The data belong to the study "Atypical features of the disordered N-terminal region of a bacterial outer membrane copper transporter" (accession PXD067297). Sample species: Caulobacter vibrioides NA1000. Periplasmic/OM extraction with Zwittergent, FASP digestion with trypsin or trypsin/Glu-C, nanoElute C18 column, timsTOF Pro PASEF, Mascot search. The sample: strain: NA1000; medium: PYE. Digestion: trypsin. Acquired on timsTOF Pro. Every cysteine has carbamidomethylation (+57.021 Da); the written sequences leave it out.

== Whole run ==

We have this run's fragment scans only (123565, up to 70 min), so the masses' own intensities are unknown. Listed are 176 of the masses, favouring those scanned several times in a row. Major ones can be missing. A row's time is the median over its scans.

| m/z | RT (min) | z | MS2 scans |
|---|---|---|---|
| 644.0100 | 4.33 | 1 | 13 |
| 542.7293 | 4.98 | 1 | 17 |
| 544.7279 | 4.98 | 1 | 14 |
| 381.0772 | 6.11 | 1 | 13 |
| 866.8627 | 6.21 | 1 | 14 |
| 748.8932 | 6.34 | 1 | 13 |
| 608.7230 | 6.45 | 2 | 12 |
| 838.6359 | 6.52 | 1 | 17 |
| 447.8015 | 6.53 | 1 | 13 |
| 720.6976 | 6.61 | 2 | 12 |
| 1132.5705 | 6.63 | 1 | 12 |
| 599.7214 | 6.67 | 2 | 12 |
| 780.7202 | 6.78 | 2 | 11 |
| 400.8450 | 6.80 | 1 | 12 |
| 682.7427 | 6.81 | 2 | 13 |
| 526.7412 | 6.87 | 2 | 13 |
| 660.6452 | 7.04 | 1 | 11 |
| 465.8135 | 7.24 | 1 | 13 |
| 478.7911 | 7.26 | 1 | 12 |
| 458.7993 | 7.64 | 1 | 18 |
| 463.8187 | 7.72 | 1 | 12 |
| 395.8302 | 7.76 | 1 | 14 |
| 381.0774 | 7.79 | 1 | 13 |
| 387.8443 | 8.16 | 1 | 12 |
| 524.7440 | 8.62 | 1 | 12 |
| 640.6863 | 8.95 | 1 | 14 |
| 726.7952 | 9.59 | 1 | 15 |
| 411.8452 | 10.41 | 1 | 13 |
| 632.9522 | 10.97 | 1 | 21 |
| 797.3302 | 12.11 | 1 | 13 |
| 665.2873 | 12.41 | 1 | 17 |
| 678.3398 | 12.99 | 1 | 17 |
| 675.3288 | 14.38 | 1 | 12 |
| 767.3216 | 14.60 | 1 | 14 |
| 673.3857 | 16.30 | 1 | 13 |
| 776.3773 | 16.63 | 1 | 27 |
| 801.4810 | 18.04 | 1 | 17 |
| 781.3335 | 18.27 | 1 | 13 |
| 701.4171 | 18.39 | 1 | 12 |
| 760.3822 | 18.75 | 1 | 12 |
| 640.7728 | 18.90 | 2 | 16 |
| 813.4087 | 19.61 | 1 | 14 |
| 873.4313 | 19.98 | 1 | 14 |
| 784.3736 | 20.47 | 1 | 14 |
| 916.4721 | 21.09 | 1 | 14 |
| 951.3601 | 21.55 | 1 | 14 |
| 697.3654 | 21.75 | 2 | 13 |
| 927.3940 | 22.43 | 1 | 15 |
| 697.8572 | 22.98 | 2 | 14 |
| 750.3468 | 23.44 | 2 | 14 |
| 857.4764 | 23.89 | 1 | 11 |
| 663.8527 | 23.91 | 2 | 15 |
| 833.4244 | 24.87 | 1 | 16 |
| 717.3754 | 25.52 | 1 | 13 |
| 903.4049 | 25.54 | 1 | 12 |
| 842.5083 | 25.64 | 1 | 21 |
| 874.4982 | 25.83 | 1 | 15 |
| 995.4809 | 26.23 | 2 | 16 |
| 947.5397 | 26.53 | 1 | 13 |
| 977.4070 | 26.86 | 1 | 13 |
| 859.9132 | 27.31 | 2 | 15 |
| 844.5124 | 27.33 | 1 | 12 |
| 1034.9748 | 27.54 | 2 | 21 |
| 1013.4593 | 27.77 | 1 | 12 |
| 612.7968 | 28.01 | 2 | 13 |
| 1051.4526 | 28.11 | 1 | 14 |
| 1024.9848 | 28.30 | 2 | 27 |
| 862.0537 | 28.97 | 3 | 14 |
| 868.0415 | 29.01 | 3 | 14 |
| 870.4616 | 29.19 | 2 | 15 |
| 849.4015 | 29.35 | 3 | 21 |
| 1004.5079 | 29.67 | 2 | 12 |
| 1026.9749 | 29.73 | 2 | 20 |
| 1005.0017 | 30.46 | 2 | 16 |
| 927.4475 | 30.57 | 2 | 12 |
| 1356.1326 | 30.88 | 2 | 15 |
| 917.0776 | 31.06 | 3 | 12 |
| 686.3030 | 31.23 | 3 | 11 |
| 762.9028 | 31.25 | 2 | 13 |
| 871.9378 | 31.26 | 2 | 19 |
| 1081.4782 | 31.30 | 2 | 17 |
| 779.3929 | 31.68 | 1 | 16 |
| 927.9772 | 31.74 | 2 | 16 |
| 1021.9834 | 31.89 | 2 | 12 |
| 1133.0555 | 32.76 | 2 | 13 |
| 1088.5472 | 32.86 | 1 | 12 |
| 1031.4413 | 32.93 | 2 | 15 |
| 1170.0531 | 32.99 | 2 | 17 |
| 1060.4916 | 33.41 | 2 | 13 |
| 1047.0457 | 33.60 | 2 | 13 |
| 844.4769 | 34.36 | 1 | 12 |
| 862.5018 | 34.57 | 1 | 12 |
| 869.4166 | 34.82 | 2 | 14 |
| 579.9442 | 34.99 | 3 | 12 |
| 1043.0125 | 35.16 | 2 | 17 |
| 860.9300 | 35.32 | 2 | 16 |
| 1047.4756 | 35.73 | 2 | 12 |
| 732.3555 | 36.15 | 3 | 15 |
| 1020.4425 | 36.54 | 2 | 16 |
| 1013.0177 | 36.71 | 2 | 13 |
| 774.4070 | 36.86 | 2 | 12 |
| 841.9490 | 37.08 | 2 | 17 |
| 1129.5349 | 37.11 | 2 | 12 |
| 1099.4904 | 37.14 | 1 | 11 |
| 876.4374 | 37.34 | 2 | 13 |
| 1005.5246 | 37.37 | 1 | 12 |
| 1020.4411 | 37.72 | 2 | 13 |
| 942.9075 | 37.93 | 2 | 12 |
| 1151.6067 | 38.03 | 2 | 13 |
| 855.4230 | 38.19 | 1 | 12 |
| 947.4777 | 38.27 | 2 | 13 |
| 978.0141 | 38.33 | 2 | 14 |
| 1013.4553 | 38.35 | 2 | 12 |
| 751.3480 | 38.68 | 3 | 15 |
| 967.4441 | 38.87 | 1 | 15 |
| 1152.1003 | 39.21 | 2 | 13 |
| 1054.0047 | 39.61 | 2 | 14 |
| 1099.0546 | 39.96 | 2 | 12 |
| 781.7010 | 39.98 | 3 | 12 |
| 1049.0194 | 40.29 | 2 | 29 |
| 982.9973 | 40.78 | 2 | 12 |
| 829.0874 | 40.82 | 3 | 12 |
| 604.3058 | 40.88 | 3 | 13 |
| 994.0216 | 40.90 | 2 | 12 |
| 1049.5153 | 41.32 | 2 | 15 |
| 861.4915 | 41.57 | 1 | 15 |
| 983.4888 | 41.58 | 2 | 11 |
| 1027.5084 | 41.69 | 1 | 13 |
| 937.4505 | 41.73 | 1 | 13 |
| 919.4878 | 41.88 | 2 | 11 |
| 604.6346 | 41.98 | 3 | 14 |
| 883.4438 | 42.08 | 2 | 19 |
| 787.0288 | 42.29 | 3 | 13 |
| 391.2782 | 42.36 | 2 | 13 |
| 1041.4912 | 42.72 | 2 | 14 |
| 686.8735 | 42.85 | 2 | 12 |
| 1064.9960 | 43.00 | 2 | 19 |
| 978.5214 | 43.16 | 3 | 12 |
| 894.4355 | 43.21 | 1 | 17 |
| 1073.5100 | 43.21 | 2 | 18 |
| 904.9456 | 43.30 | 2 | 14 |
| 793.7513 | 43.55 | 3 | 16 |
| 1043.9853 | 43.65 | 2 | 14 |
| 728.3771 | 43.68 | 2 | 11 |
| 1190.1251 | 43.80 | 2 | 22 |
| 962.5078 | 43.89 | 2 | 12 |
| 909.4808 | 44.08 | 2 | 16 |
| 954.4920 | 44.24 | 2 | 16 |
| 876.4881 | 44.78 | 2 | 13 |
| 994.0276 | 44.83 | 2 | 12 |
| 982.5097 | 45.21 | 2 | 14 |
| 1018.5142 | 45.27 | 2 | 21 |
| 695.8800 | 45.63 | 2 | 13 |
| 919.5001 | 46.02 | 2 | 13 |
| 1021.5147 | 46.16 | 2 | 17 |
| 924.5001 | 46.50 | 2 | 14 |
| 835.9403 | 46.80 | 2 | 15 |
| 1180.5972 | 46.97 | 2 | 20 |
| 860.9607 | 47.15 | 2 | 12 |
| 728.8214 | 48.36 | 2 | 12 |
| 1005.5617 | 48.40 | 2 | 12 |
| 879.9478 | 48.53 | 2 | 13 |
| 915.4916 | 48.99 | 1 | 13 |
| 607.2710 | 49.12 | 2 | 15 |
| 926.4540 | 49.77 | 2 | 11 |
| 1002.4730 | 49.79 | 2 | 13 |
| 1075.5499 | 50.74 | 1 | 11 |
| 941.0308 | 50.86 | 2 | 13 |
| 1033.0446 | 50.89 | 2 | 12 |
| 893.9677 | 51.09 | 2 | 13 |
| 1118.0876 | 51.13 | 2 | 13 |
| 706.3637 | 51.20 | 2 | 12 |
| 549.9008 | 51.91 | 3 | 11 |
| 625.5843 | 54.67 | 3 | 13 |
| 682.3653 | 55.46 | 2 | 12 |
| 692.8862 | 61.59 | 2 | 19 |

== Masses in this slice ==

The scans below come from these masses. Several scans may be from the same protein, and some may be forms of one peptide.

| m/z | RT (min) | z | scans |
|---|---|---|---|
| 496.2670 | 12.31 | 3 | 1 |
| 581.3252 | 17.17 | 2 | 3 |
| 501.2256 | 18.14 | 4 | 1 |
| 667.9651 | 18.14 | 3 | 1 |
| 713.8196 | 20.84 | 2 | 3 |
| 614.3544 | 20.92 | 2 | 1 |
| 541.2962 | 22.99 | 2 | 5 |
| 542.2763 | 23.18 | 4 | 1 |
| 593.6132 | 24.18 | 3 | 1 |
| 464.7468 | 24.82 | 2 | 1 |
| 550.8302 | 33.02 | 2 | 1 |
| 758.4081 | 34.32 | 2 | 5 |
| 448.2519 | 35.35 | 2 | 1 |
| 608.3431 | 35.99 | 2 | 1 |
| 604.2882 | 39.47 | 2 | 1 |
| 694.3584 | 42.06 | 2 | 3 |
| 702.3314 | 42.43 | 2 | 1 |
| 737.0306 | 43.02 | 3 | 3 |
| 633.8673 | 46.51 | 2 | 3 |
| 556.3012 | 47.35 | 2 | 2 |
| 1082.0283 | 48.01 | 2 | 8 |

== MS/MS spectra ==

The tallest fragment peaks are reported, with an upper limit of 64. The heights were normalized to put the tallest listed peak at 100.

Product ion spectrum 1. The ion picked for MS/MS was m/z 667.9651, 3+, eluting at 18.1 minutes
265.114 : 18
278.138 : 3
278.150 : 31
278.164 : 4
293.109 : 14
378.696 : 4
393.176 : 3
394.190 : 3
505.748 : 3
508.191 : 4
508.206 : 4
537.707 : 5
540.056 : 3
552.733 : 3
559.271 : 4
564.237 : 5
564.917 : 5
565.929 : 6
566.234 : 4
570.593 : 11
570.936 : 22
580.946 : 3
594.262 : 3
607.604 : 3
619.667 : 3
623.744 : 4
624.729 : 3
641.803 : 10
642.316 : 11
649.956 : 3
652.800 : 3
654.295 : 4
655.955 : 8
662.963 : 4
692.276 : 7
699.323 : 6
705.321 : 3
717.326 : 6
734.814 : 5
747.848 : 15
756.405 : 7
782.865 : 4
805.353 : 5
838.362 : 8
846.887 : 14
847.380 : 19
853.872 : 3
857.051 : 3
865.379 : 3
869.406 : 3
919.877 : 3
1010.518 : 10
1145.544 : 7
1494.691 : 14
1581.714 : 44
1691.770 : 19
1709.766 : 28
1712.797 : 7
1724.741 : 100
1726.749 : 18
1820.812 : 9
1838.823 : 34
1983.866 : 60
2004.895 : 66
Possible sequences: {"YEQSPDHHHDHLIDMK": "99%"}
Peak identities:
m/z 1724.741: b14+
m/z 1581.714: y13+
m/z 1838.823: y15+
m/z 278.150: y2+
m/z 1709.766: y14+
m/z 1691.770: y14-H2O+
m/z 265.114: a2+
m/z 747.848: y12++
m/z 1494.691: y12+
m/z 293.109: b2+
m/z 846.887: y14-NH3++
m/z 570.593: y14+++
m/z 641.803: y10++
m/z 1820.812: y15-H2O+
m/z 1145.544: y9+
m/z 756.405: y6+
m/z 692.276: b11++
m/z 699.323: y11++
m/z 805.353: b13++
m/z 623.744: b10++
m/z 566.234: b9++
m/z 508.206: b4+
m/z 782.865: y13-NH3++
m/z 853.872: b14-H2O++
m/z 919.877: b15-NH3++
m/z 393.176: y3+

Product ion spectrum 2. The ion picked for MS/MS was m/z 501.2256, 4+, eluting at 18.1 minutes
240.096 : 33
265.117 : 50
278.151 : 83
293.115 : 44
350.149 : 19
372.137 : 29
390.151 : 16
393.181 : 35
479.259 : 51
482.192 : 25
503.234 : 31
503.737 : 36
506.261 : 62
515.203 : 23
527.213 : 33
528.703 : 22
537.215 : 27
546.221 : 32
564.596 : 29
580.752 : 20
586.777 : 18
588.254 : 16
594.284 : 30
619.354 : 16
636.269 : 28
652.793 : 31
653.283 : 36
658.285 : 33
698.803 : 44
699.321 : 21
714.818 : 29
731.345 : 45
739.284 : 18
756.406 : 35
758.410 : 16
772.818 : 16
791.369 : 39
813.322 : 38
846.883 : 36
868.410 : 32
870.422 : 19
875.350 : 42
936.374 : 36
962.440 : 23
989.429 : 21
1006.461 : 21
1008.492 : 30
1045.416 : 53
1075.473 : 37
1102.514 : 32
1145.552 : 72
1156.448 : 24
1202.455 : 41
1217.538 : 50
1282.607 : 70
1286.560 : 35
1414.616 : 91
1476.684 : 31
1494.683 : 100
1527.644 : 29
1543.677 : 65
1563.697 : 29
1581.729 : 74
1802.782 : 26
The same neutral mass as scan 1, in a different charge state and at about the same time. Recurring here: that scan's b2+, y2+, y3+, y6+, y9+, y11++, y12+ and y13+.
Possible sequences: {"YEQSPDHHHDHLIDMK": "99%"}
Peak identities:
m/z 1494.683: y12+
m/z 278.151: y2+
m/z 1581.729: y13+
m/z 1145.552: y9+
m/z 1282.607: y10+
m/z 506.261: y4+
m/z 479.259: int DHLI
m/z 265.117: a2+
m/z 293.115: b2+
m/z 791.369: y13++
m/z 846.883: y14-NH3++
m/z 393.181: y3+
m/z 756.406: y6+
m/z 527.213: int DHHH
m/z 503.234: int HDHL
m/z 1476.684: y12-H2O+
m/z 1008.492: y8+
m/z 1563.697: y13-H2O+
m/z 699.321: y11++
m/z 390.151: int DHH
m/z 619.354: y5+

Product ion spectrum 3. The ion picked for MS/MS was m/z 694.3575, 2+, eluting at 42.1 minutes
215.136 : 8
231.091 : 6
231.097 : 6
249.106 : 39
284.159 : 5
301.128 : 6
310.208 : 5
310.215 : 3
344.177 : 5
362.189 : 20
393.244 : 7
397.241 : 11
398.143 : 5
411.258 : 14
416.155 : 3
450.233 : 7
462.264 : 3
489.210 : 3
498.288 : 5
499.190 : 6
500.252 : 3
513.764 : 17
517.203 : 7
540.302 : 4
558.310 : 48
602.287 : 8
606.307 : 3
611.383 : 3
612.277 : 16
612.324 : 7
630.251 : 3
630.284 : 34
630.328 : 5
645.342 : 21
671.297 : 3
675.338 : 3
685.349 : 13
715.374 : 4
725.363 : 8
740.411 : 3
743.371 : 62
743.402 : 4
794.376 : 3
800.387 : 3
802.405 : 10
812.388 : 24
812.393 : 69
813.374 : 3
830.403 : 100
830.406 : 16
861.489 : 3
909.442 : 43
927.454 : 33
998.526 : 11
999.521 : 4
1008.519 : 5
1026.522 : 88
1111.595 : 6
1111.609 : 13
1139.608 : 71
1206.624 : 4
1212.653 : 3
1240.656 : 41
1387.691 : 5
Possible sequences: {"HYDTILSPVITE": "99%"}
Peak identities:
m/z 1026.522: b9+
m/z 1139.608: b10+
m/z 812.393: b7-H2O+
m/z 743.371: b6+
m/z 558.310: y5+
m/z 909.442: b8-H2O+
m/z 1240.656: b11+
m/z 249.106: y2+
m/z 630.284: b5+
m/z 927.454: b8+
m/z 645.342: y6+
m/z 362.189: y3+
m/z 513.764: b9++
m/z 830.406: b7+
m/z 612.277: b5-H2O+
m/z 411.258: int ILSP
m/z 1111.609: a10+
m/z 685.349: precursor-H2O++
m/z 998.526: a9+
m/z 397.241: int LSPV
m/z 802.405: a7+
m/z 602.287: a5+
m/z 725.363: b6-H2O+
m/z 517.203: b4+
m/z 301.128: b2+
m/z 231.097: y2-H2O+
m/z 499.190: b4-H2O+
m/z 344.177: y3-H2O+
m/z 398.143: b3-H2O+
m/z 1008.519: b9-H2O+
m/z 284.159: int SPV
m/z 540.302: y5-H2O+
m/z 999.521: a9+ 13C
m/z 715.374: a6+
m/z 1212.653: a11+
m/z 416.155: b3+
m/z 489.210: a4+
m/z 740.411: y7-H2O+

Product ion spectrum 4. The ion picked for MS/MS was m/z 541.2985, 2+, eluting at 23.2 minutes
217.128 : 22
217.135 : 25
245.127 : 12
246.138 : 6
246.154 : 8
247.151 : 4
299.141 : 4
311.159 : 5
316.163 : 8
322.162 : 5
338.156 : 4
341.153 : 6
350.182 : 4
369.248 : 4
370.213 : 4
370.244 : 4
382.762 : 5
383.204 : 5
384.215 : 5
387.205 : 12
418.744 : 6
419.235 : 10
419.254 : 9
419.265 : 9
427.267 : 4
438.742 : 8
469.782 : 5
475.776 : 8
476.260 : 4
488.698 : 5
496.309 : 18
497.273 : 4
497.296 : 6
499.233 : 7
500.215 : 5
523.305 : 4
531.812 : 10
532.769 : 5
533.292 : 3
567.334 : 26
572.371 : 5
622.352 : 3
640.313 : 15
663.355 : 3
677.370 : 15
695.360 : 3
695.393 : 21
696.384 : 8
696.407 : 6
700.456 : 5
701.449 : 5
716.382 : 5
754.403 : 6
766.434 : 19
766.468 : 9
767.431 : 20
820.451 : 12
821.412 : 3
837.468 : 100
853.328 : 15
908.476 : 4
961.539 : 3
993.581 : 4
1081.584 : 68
Possible sequences: {"MIAAQALAHR": "99%"}
Peak identities:
m/z 837.468: y8+
m/z 1081.584: precursor+
m/z 567.334: y5+
m/z 217.135: a2+
m/z 695.393: y6+
m/z 766.434: y7+
m/z 496.309: y4+
m/z 245.127: b2+
m/z 387.205: b4+
m/z 820.451: y8-NH3+
m/z 419.235: y8++
m/z 316.163: b3+
m/z 475.776: y9++

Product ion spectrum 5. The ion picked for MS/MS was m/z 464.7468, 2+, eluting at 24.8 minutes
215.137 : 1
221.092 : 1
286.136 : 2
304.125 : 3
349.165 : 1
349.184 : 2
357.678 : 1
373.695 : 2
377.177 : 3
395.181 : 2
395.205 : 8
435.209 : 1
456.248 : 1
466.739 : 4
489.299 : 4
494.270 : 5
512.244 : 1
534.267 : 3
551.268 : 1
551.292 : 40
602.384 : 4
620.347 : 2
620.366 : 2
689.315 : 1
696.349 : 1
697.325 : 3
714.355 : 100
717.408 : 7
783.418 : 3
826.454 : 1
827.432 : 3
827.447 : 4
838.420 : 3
Possible sequences: {"TLYGVGYR": "99%"}
Peak identities:
m/z 714.355: y6+
m/z 551.292: y5+
m/z 395.205: y3+
m/z 494.270: y4+
m/z 827.447: y7+
m/z 697.325: y6-NH3+
m/z 534.267: y5-NH3+
m/z 357.678: y6++
m/z 349.165: y6-NH3++
m/z 215.137: b2+
m/z 221.092: int YG

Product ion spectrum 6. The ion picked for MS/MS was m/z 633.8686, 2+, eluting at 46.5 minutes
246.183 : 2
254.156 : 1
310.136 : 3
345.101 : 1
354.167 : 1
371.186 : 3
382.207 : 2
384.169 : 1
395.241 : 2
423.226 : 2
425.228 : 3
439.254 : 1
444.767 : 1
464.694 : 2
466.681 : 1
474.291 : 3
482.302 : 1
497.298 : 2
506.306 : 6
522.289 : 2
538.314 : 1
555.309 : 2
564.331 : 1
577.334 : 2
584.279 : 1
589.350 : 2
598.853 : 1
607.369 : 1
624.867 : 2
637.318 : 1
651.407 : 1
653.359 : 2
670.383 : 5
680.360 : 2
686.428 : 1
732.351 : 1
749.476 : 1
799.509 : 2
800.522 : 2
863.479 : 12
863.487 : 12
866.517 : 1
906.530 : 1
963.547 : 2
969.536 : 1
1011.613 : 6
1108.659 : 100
Possible sequences: {"ASPPDLVILDVK": "98%"}
Peak identities:
m/z 1108.659: y10+
m/z 506.306: y9++
m/z 1011.613: y9+
m/z 474.291: y4+
m/z 680.360: b7+
m/z 246.183: y2+
m/z 423.226: int PPDL
m/z 624.867: precursor-H2O++
m/z 522.289: int PPDLV
m/z 497.298: y9-H2O++
m/z 589.350: y11-H2O++
m/z 651.407: int PDLVIL
m/z 906.530: b9+

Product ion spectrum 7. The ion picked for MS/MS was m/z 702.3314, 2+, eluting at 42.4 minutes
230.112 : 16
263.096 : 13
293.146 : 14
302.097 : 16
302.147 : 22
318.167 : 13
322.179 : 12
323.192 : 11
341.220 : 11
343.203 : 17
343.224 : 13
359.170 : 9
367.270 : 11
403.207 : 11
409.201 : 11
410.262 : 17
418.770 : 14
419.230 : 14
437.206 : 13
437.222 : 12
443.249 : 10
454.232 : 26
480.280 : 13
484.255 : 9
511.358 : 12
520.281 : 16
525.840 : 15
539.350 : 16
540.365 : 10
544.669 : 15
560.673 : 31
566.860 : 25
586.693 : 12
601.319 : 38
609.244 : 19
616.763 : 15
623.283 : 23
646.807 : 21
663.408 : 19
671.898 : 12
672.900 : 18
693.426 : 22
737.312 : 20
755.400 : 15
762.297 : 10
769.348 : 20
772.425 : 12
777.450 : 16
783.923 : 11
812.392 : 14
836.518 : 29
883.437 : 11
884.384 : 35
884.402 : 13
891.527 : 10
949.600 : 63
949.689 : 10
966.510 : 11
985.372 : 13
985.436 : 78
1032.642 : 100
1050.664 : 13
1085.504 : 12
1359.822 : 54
Possible sequences: {"ATFVTFNADDFR": "90%"}
Peak identities:
m/z 985.436: y8+
m/z 884.384: y7+
m/z 623.283: y5+
m/z 302.147: b3-H2O+
m/z 737.312: y6+
m/z 520.281: b5+
m/z 419.230: b4+
m/z 437.222: y3+

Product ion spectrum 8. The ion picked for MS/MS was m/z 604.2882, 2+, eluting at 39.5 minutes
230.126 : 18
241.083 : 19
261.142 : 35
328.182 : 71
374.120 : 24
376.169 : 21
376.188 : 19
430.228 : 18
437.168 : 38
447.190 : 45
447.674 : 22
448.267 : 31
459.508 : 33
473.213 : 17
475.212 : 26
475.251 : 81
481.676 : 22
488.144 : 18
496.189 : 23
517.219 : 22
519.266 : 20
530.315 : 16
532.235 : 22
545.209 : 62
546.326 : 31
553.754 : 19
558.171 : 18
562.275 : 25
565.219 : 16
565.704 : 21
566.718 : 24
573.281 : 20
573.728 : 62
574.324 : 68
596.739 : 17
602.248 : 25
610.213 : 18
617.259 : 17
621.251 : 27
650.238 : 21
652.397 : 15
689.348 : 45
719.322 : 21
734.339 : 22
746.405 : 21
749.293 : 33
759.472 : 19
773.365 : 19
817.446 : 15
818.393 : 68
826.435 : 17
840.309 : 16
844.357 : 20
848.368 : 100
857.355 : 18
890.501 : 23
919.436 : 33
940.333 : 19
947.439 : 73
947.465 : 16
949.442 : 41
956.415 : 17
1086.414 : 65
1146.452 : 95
Possible sequences: {"VVEFVDEEIE": "99%"}
Peak identities:
m/z 475.251: b4+
m/z 947.439: b8+
m/z 328.182: b3+
m/z 574.324: b5+
m/z 818.393: b7+
m/z 689.348: b6+
m/z 261.142: y2+
m/z 919.436: a8+
m/z 546.326: a5+
m/z 374.120: int DEE
m/z 376.188: int VEF

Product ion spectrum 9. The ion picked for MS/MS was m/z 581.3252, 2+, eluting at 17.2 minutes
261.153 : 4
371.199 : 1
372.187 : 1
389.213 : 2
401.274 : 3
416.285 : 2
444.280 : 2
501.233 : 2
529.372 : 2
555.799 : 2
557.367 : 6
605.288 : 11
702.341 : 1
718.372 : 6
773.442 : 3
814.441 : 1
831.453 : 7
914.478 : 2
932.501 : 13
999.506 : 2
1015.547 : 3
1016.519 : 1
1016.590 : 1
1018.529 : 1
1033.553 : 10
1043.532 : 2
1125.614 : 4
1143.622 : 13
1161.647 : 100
Possible sequences: {"KTTLLSEQNK": "99%"}
Peak identities:
m/z 1161.647: precursor+
m/z 932.501: y8+
m/z 605.288: y5+
m/z 1033.553: y9+
m/z 831.453: y7+
m/z 718.372: y6+
m/z 557.367: b5+
m/z 261.153: y2+
m/z 773.442: b7+
m/z 1015.547: b9+
m/z 529.372: a5+
m/z 444.280: b4+
m/z 416.285: a4+
m/z 914.478: y8-H2O+
m/z 501.233: y4-NH3+
m/z 389.213: y3+
m/z 814.441: y7-NH3+
m/z 372.187: y3-NH3+
m/z 1016.519: y9-NH3+

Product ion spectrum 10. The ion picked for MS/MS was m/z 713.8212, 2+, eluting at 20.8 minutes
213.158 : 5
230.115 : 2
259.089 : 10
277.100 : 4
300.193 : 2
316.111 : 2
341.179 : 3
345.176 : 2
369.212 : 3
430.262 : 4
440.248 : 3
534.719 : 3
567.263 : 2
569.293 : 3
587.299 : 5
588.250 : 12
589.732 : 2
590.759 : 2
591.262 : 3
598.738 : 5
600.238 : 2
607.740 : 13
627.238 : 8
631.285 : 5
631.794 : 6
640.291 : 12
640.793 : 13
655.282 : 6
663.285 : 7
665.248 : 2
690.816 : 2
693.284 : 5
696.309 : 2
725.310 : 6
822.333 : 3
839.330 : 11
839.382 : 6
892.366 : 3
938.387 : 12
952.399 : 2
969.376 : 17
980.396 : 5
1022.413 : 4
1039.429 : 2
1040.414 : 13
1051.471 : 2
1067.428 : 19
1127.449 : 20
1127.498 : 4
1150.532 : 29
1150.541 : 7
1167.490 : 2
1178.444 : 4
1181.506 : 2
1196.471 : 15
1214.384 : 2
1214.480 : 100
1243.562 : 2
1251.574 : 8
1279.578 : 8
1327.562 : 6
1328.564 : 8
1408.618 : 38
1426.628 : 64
Possible sequences: {"VLSSAEDHPDVEE": "99%"}
Peak identities:
m/z 1214.480: y11+
m/z 1426.628: precursor+
m/z 1127.449: y10+
m/z 969.376: y8+
m/z 1196.471: y11-H2O+
m/z 1040.414: y9+
m/z 640.793: b12++ 13C
m/z 607.740: y11++
m/z 640.291: b12++
m/z 588.250: y5+
m/z 259.089: y2-H2O+
m/z 1328.564: y12+ 13C
m/z 1251.574: a12+
m/z 1279.578: b12+
m/z 1150.541: b11+
m/z 1327.562: y12+
m/z 839.382: b8+
m/z 655.282: y12-H2O++
m/z 725.310: y6+
m/z 631.285: b12-H2O++
m/z 598.738: y11-H2O++
m/z 587.299: b6+
m/z 213.158: b2+
m/z 1022.413: y9-H2O+
m/z 277.100: y2+
m/z 440.248: b5-H2O+
m/z 569.293: b6-H2O+
m/z 822.333: y7-H2O+
m/z 369.212: b4-H2O+
m/z 300.193: b3+
m/z 1051.471: b10+
m/z 316.111: int AED

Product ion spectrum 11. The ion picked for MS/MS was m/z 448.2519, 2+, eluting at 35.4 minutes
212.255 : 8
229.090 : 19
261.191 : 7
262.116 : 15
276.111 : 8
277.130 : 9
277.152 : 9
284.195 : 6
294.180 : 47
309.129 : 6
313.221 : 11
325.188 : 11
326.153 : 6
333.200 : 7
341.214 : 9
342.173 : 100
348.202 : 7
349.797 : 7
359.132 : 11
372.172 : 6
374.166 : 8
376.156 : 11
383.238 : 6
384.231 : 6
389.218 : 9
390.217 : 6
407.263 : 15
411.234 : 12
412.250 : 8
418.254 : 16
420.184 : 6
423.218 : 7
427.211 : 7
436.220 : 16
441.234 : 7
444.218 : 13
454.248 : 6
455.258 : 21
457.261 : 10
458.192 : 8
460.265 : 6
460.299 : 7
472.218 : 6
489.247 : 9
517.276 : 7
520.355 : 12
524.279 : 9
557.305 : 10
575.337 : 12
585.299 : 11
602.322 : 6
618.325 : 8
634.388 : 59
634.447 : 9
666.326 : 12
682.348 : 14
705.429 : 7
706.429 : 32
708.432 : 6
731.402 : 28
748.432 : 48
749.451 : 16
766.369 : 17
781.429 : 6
Possible sequences: {"FNNLIFK": "98%"}
Peak identities:
m/z 342.173: int NNL
m/z 634.388: y5+
m/z 748.432: y6+
m/z 294.180: y2+
m/z 731.402: y6-NH3+
m/z 455.258: int NNLI
m/z 407.263: y3+
m/z 262.116: b2+
m/z 520.355: y4+
m/z 585.299: b5-NH3+
m/z 376.156: b3+
m/z 359.132: b3-NH3+
m/z 489.247: b4+
m/z 277.152: y2-NH3+
m/z 341.214: int NLI
m/z 472.218: b4-NH3+
m/z 602.322: b5+

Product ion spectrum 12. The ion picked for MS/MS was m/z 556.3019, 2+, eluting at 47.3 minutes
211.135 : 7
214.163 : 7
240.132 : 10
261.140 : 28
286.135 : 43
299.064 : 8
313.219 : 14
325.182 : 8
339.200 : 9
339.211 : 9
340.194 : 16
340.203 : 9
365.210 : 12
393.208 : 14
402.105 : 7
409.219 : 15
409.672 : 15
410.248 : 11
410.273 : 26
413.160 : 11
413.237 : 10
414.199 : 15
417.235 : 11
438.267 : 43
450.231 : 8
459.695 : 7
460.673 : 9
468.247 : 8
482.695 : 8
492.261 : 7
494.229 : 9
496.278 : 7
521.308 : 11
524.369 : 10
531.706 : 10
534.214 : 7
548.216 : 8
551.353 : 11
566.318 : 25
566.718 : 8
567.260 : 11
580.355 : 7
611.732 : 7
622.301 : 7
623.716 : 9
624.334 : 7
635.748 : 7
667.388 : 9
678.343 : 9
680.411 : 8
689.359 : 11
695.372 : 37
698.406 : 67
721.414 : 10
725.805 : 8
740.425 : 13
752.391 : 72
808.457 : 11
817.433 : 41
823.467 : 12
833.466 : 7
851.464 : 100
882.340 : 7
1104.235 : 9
Possible sequences: {"DGIQPLAGVIE": "99%"}
Peak identities:
m/z 851.464: b9+
m/z 752.391: b8+
m/z 698.406: y7+
m/z 438.267: int PLAGV
m/z 286.135: b3+
m/z 695.372: b7+
m/z 261.140: y2+
m/z 414.199: b4+
m/z 823.467: a9+
m/z 551.353: int PLAGVI
m/z 417.235: y4+
m/z 808.457: y8-H2O+
m/z 339.200: int IQP
m/z 678.343: b7-NH3+
m/z 494.229: b5-NH3+
m/z 680.411: y7-H2O+
m/z 624.334: b6+
m/z 833.466: b9-H2O+

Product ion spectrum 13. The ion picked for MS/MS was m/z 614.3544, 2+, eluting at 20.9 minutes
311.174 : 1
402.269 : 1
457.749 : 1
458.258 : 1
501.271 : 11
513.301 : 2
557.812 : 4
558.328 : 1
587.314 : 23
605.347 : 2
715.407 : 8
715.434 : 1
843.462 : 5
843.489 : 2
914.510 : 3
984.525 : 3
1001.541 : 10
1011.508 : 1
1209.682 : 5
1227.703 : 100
Possible sequences: {"LLSAQKPLSDR": "99%"}
Peak identities:
m/z 1227.703: precursor+
m/z 587.314: y5+
m/z 501.271: y9++
m/z 1001.541: y9+
m/z 715.407: y6+
m/z 843.462: y7+
m/z 557.812: y10++
m/z 914.510: y8+
m/z 605.347: precursor-H2O++
m/z 513.301: b5+

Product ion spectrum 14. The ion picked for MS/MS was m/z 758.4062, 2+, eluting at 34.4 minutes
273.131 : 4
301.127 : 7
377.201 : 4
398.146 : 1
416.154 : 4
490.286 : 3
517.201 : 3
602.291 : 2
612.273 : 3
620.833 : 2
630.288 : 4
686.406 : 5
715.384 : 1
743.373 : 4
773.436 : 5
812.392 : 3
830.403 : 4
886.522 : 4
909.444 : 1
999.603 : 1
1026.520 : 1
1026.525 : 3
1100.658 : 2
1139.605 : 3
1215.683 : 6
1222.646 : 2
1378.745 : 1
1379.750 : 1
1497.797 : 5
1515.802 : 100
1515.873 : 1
Compared with scan 3, this peptide measures about 128.10 Da heavier. Recurring here: that scan's b2+, b3+, b4+, b5+, b6+, b7+, b9+ and b10+. Moved by the same mass: scan 3's y2+ to 377.201 (y3+ here), y3+ to 490.286 (y4+ here), y5+ to 686.406 (y6+ here), y6+ to 773.436 (y7+ here).
Possible sequences: {"HYDTILSPVITEK": "99%"}
Peak identities:
m/z 1515.802: precursor+
m/z 301.127: b2+
m/z 1215.683: y11+
m/z 773.436: y7+
m/z 686.406: y6+
m/z 830.403: b7+
m/z 886.522: y8+
m/z 630.288: b5+
m/z 743.373: b6+
m/z 273.131: a2+
m/z 377.201: y3+
m/z 416.154: b3+
m/z 1139.605: b10+
m/z 1026.525: b9+
m/z 490.286: y4+
m/z 812.392: b7-H2O+
m/z 612.273: b5-H2O+
m/z 517.201: b4+
m/z 1222.646: b11-H2O+
m/z 602.291: a5+
m/z 1100.658: y10+
m/z 620.833: b11++
m/z 1379.750: y12+ 13C
m/z 999.603: y9+
m/z 398.146: b3-H2O+
m/z 1378.745: y12+
m/z 909.444: b8-H2O+

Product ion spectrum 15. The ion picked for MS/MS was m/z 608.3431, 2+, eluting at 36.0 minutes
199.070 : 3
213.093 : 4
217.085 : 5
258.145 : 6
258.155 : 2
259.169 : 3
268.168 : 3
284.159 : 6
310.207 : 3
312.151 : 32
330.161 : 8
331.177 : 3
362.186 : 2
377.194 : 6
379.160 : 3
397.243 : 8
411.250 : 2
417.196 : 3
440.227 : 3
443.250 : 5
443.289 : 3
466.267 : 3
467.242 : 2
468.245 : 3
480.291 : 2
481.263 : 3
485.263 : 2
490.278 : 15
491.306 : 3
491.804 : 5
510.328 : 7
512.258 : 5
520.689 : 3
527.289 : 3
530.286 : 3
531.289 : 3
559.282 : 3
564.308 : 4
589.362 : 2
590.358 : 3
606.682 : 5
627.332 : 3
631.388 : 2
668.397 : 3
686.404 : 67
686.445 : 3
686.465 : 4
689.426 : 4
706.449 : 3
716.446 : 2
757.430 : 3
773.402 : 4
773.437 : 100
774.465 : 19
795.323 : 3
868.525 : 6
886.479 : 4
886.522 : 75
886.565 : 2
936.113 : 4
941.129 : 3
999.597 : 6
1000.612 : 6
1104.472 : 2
Relative to scan 14, the neutral mass is about 300.13 Da lighter. Shared peaks include that scan's y4+, y6+, y7+, y8+ and y9+. Moved by the same mass: scan 14's b5+ to 330.161 (b3+ here), b6+ to 443.250 (b4+ here), b7+ to 530.286 (b5+ here).
Possible sequences: {"DTILSPVITEK": "99%"}
Peak identities:
m/z 773.437: y7+
m/z 886.522: y8+
m/z 686.404: y6+
m/z 312.151: b3-H2O+
m/z 490.278: y4+
m/z 330.161: b3+
m/z 397.243: int LSPV
m/z 258.145: y2-H2O+
m/z 868.525: y8-H2O+
m/z 284.159: int SPV
m/z 999.597: y9+
m/z 443.250: b4+
m/z 217.085: b2+
m/z 491.804: y9-NH3++
m/z 199.070: b2-H2O+
m/z 491.306: y9-H2O++
m/z 627.332: b6+
m/z 668.397: y6-H2O+
m/z 530.286: b5+
m/z 589.362: y5+

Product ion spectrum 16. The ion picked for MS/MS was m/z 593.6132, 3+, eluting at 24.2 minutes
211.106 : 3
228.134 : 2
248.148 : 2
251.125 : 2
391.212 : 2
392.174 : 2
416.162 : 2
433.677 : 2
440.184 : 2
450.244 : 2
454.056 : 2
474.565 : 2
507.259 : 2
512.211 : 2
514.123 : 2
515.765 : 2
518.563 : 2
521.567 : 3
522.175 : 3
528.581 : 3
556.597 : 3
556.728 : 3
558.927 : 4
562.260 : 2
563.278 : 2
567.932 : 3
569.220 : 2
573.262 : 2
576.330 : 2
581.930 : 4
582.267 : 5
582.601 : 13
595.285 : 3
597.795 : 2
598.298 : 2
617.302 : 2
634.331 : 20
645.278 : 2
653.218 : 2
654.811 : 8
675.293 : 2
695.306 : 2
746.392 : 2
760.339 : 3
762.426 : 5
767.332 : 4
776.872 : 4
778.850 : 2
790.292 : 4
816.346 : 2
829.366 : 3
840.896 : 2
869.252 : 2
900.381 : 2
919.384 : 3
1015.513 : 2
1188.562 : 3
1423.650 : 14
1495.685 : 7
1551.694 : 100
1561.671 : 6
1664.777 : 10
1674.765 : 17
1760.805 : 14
Possible sequences: {"NLGADDYMHKPFSQR": "99%"}
Peak identities:
m/z 1551.694: y13+
m/z 634.331: y5+
m/z 1423.650: y11+
m/z 1664.777: y14+
m/z 654.811: y10++
m/z 762.426: y6+
m/z 211.106: b2-NH3+
m/z 450.244: y7++
m/z 228.134: b2+
m/z 515.765: y8++
m/z 617.302: y5-NH3+
m/z 695.306: b12++
m/z 507.259: y8-NH3++
m/z 573.262: b10++
m/z 569.220: b6-NH3+

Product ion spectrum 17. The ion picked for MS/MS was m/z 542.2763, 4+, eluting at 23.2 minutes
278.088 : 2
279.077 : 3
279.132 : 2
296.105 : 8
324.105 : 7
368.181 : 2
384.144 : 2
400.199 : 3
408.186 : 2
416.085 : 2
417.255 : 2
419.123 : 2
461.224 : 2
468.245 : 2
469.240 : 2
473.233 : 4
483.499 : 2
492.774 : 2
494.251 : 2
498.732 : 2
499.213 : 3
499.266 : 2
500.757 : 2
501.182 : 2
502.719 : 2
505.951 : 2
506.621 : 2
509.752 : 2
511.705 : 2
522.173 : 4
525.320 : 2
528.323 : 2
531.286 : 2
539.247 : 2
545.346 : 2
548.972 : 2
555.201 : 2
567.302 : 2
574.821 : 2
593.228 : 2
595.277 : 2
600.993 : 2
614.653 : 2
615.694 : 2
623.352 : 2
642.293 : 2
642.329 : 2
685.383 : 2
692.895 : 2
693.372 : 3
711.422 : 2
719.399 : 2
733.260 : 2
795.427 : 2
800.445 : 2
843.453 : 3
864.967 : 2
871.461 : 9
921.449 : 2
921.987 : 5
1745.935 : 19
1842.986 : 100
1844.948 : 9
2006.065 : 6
Possible sequences: {"CYPTENRPPEIVPGRPQR": "75%"}
Peak identities:
m/z 1842.986: y16+
m/z 1745.935: y15+
m/z 296.105: a2+
m/z 324.105: b2+
m/z 2006.065: y17+
m/z 921.987: y16++
m/z 693.372: y6-NH3+
m/z 548.972: y14+++
m/z 505.951: y13+++
m/z 692.895: y12-NH3++
m/z 574.821: y10++
m/z 623.352: y11++
m/z 864.967: y15-NH3++

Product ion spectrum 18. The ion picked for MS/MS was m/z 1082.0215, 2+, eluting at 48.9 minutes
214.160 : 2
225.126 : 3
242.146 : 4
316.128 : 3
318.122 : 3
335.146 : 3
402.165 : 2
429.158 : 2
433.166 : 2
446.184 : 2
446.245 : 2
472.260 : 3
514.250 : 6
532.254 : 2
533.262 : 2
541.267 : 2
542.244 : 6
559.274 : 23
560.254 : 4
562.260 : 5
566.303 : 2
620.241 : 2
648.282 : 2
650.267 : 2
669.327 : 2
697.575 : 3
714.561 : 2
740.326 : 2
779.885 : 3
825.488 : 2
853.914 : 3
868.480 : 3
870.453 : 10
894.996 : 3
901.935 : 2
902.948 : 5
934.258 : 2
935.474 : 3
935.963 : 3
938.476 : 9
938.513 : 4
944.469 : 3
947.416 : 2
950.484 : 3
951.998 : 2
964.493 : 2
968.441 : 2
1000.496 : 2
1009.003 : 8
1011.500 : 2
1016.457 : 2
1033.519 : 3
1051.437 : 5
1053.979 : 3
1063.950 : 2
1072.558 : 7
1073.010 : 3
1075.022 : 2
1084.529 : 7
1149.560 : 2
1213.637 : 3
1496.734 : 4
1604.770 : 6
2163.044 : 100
Possible sequences: {"QTSEIPVIMLTSKDDEIDE": "85%"}
Peak identities:
m/z 2163.044: precursor+
m/z 559.274: b5+
m/z 1009.003: y18-H2O++
m/z 1604.770: y14+
m/z 542.244: b5-NH3+
m/z 1051.437: y9+
m/z 868.480: b8+
m/z 1073.010: precursor-H2O++
m/z 1213.637: b11+
m/z 446.184: b4+
m/z 429.158: b4-NH3+
m/z 541.267: b5-H2O+
m/z 620.241: y5+
m/z 648.282: y11++

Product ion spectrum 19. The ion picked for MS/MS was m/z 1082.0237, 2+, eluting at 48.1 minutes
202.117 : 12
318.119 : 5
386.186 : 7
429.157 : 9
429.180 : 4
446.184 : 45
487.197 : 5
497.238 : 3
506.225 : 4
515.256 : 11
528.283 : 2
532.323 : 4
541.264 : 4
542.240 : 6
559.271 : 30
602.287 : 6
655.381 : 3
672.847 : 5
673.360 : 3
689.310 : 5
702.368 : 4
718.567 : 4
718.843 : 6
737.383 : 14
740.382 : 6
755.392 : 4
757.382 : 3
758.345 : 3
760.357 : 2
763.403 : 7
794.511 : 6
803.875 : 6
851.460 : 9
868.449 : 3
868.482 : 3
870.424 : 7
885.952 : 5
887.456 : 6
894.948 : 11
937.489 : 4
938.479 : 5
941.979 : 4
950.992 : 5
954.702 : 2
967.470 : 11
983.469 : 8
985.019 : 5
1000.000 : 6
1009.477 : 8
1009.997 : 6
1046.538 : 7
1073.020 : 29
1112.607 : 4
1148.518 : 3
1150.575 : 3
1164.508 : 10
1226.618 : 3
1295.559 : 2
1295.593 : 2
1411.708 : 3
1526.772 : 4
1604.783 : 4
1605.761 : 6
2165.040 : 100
The same precursor as scan 18. Recurring here: that scan's b4+, b5+, b8+ and y14+.
Possible sequences: {"QTSEIPVIMLTSKDDEIDE": "90%"}
Peak identities:
m/z 446.184: b4+
m/z 559.271: b5+
m/z 1073.020: precursor-H2O++
m/z 737.383: b7-H2O+
m/z 202.117: a2+
m/z 967.470: y17++
m/z 1164.508: y10+
m/z 851.460: b8-NH3+
m/z 429.157: b4-NH3+
m/z 1009.477: y18-NH3++
m/z 763.403: b14-H2O++
m/z 1000.000: b18-NH3++
m/z 542.240: b5-NH3+
m/z 487.197: y4-H2O+
m/z 950.992: b17++
m/z 755.392: b7+
m/z 541.264: b5-H2O+
m/z 1604.783: y14+
m/z 1112.607: b10+
m/z 941.979: b17-H2O++
m/z 1526.772: b14-NH3+
m/z 655.381: int PVIMLT
m/z 868.482: b8+
m/z 1295.559: y11+

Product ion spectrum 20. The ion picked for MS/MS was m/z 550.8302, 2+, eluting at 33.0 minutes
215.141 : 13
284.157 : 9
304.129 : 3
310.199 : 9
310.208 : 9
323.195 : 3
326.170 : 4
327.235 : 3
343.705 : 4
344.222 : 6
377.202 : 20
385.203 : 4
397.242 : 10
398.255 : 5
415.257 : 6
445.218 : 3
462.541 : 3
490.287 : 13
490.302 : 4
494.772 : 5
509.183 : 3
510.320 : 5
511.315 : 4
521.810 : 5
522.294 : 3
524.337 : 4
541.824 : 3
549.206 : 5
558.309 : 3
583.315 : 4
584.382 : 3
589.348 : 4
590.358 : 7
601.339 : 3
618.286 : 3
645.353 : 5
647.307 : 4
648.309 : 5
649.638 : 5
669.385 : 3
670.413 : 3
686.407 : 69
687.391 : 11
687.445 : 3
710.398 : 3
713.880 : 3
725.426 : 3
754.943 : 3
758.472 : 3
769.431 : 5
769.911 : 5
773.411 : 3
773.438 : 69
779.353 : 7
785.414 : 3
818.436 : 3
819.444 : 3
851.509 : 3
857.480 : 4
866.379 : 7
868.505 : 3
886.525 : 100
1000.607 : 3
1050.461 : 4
Against scan 15, this peptide measures about 115.03 Da lighter. Shared peaks include that scan's y4+, y5+, y6+, y7+ and y8+. Shifted by that mass: that scan's b3+ to 215.141 (b2+ here), b5+ to 415.257 (b4+ here).
Possible sequences: {"TILSPVITEK": "99%"}
Peak identities:
m/z 886.525: y8+
m/z 773.438: y7+
m/z 686.407: y6+
m/z 377.202: y3+
m/z 490.287: y4+
m/z 215.141: b2+
m/z 397.242: b4-H2O+
m/z 310.208: b3-H2O+
m/z 415.257: b4+
m/z 343.705: y6++
m/z 589.348: y5+
m/z 669.385: y6-NH3+
m/z 868.505: y8-H2O+
m/z 541.824: precursor-H2O++

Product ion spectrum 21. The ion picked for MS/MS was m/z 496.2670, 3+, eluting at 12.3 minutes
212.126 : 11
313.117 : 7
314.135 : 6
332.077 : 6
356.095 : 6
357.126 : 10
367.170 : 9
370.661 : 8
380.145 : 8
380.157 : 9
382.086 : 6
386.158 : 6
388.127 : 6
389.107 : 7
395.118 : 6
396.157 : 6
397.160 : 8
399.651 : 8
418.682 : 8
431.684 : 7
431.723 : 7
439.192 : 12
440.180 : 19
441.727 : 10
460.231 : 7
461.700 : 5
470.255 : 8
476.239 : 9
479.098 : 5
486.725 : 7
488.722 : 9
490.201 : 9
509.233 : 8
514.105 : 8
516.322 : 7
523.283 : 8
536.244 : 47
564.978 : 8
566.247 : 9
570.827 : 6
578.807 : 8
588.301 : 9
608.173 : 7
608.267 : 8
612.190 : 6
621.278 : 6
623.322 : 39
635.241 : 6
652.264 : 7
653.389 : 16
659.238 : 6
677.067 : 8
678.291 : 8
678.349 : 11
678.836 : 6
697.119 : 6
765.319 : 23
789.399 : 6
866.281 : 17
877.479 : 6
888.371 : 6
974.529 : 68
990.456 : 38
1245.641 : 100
Possible sequences: {"IQAEAPSHHVNKR": "99%"}
Peak identities:
m/z 1245.641: y11+
m/z 974.529: y8+
m/z 623.322: y11++
m/z 653.389: y5+
m/z 678.349: y12-H2O++
m/z 523.283: y9++
m/z 578.807: y10-H2O++
m/z 516.322: y4+
m/z 678.836: y12-NH3++
m/z 877.479: y7+

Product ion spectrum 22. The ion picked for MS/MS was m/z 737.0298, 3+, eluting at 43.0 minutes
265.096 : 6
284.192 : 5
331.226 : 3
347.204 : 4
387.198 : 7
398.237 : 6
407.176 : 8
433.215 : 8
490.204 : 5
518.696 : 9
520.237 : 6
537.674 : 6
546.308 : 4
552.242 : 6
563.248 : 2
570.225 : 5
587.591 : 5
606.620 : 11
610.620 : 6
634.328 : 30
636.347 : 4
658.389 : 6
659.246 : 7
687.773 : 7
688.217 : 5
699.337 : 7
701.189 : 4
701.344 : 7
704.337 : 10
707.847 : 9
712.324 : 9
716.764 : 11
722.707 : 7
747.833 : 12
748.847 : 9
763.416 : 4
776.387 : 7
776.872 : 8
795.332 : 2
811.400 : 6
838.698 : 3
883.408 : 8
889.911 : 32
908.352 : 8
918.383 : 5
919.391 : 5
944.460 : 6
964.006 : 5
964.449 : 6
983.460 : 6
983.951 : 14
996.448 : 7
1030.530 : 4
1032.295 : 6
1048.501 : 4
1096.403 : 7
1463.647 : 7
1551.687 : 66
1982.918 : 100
Relative to scan 16, this peptide measures about 430.25 Da heavier. Shared peaks include that scan's y5+ and y13+. Moved by the same mass: scan 16's b2+ to 658.389 (b6+ here).
Possible sequences: {"ILGFNLGADDYMHKPFSQR": "99%"}
Peak identities:
m/z 1982.918: y17+
m/z 1551.687: y13+
m/z 889.911: y15++
m/z 634.328: y5+
m/z 747.833: y12++
m/z 712.324: y11++
m/z 699.337: y18+++
m/z 983.460: y17-NH3++
m/z 658.389: b6+
m/z 284.192: b3+
m/z 1048.501: y18++
m/z 1030.530: y8+

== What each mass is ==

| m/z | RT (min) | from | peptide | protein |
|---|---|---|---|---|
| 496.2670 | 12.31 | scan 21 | IQAEAPSHHVNKR | Uncharacterized protein (A0A0H3C3T1) |
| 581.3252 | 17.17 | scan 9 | KTTLLSEQNK | rplW |
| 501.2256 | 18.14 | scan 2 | YEQSPDHHHDHLIDMK | fur |
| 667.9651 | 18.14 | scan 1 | YEQSPDHHHDHLIDMK | fur |
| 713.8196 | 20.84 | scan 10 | VLSSAEDHPDVEE | fur |
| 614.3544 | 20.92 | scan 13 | LLSAQKPLSDR | kynA |
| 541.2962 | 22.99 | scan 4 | MIAAQALAHR | vapC |
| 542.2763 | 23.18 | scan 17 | CYPTENRPPEIVPGRPQR (uncertain) | Uncharacterized protein (A0A0H3C3T1), if the peptide is right |
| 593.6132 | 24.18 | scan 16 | NLGADDYMHKPFSQR | chvI |
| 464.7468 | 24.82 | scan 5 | TLYGVGYR | chvI |
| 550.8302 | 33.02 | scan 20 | TILSPVITEK | rplW |
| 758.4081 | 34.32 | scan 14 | HYDTILSPVITEK | rplW |
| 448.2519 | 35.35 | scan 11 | FNNLIFK | Uncharacterized protein (A0A0H3C3T1) |
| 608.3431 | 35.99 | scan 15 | DTILSPVITEK | rplW |
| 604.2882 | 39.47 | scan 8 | VVEFVDEEIE | fur |
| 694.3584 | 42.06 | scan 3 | HYDTILSPVITE | rplW |
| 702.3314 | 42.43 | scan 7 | ATFVTFNADDFR | vapC |
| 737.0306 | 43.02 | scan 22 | ILGFNLGADDYMHKPFSQR | chvI |
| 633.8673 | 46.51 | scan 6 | ASPPDLVILDVK | chvI |
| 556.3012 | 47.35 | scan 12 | DGIQPLAGVIE | Uncharacterized protein (A0A0H3C3T1) |
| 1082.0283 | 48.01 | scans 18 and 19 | QTSEIPVIMLTSKDDEIDE | chvI |

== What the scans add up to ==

- Scans 1, 2, 8 and 10: 3 peptides of Ferric uptake regulation protein (fur, A0A0H3C2M1). These scans cover residues 25-37, 79-94 and 98-107 of its 135 residues.
- Scans 3, 9, 14, 15 and 20: 5 peptides of Large ribosomal subunit protein uL23 (rplW, B8H4D6). These scans cover residues 7-28 of its 98 residues.
- Scans 4 and 7: 2 peptides of Ribonuclease VapC (vapC, A0A0H3C4B2). These scans cover residues 97-118 of its 128 residues.
- Scans 5, 6, 16, 18, 19 and 22: 5 peptides of Two-component response regulator chvI (chvI, A0A0H3C437). These scans cover residues 43-54, 69-106 and 224-231 of its 235 residues.
- Scans 11, 12 and 21: 3 peptides of Uncharacterized protein (CCNA_00111, A0A0H3C3T1). These scans cover residues 119-129, 198-204 and 227-239 of its 248 residues. Scan 17 may belong here too.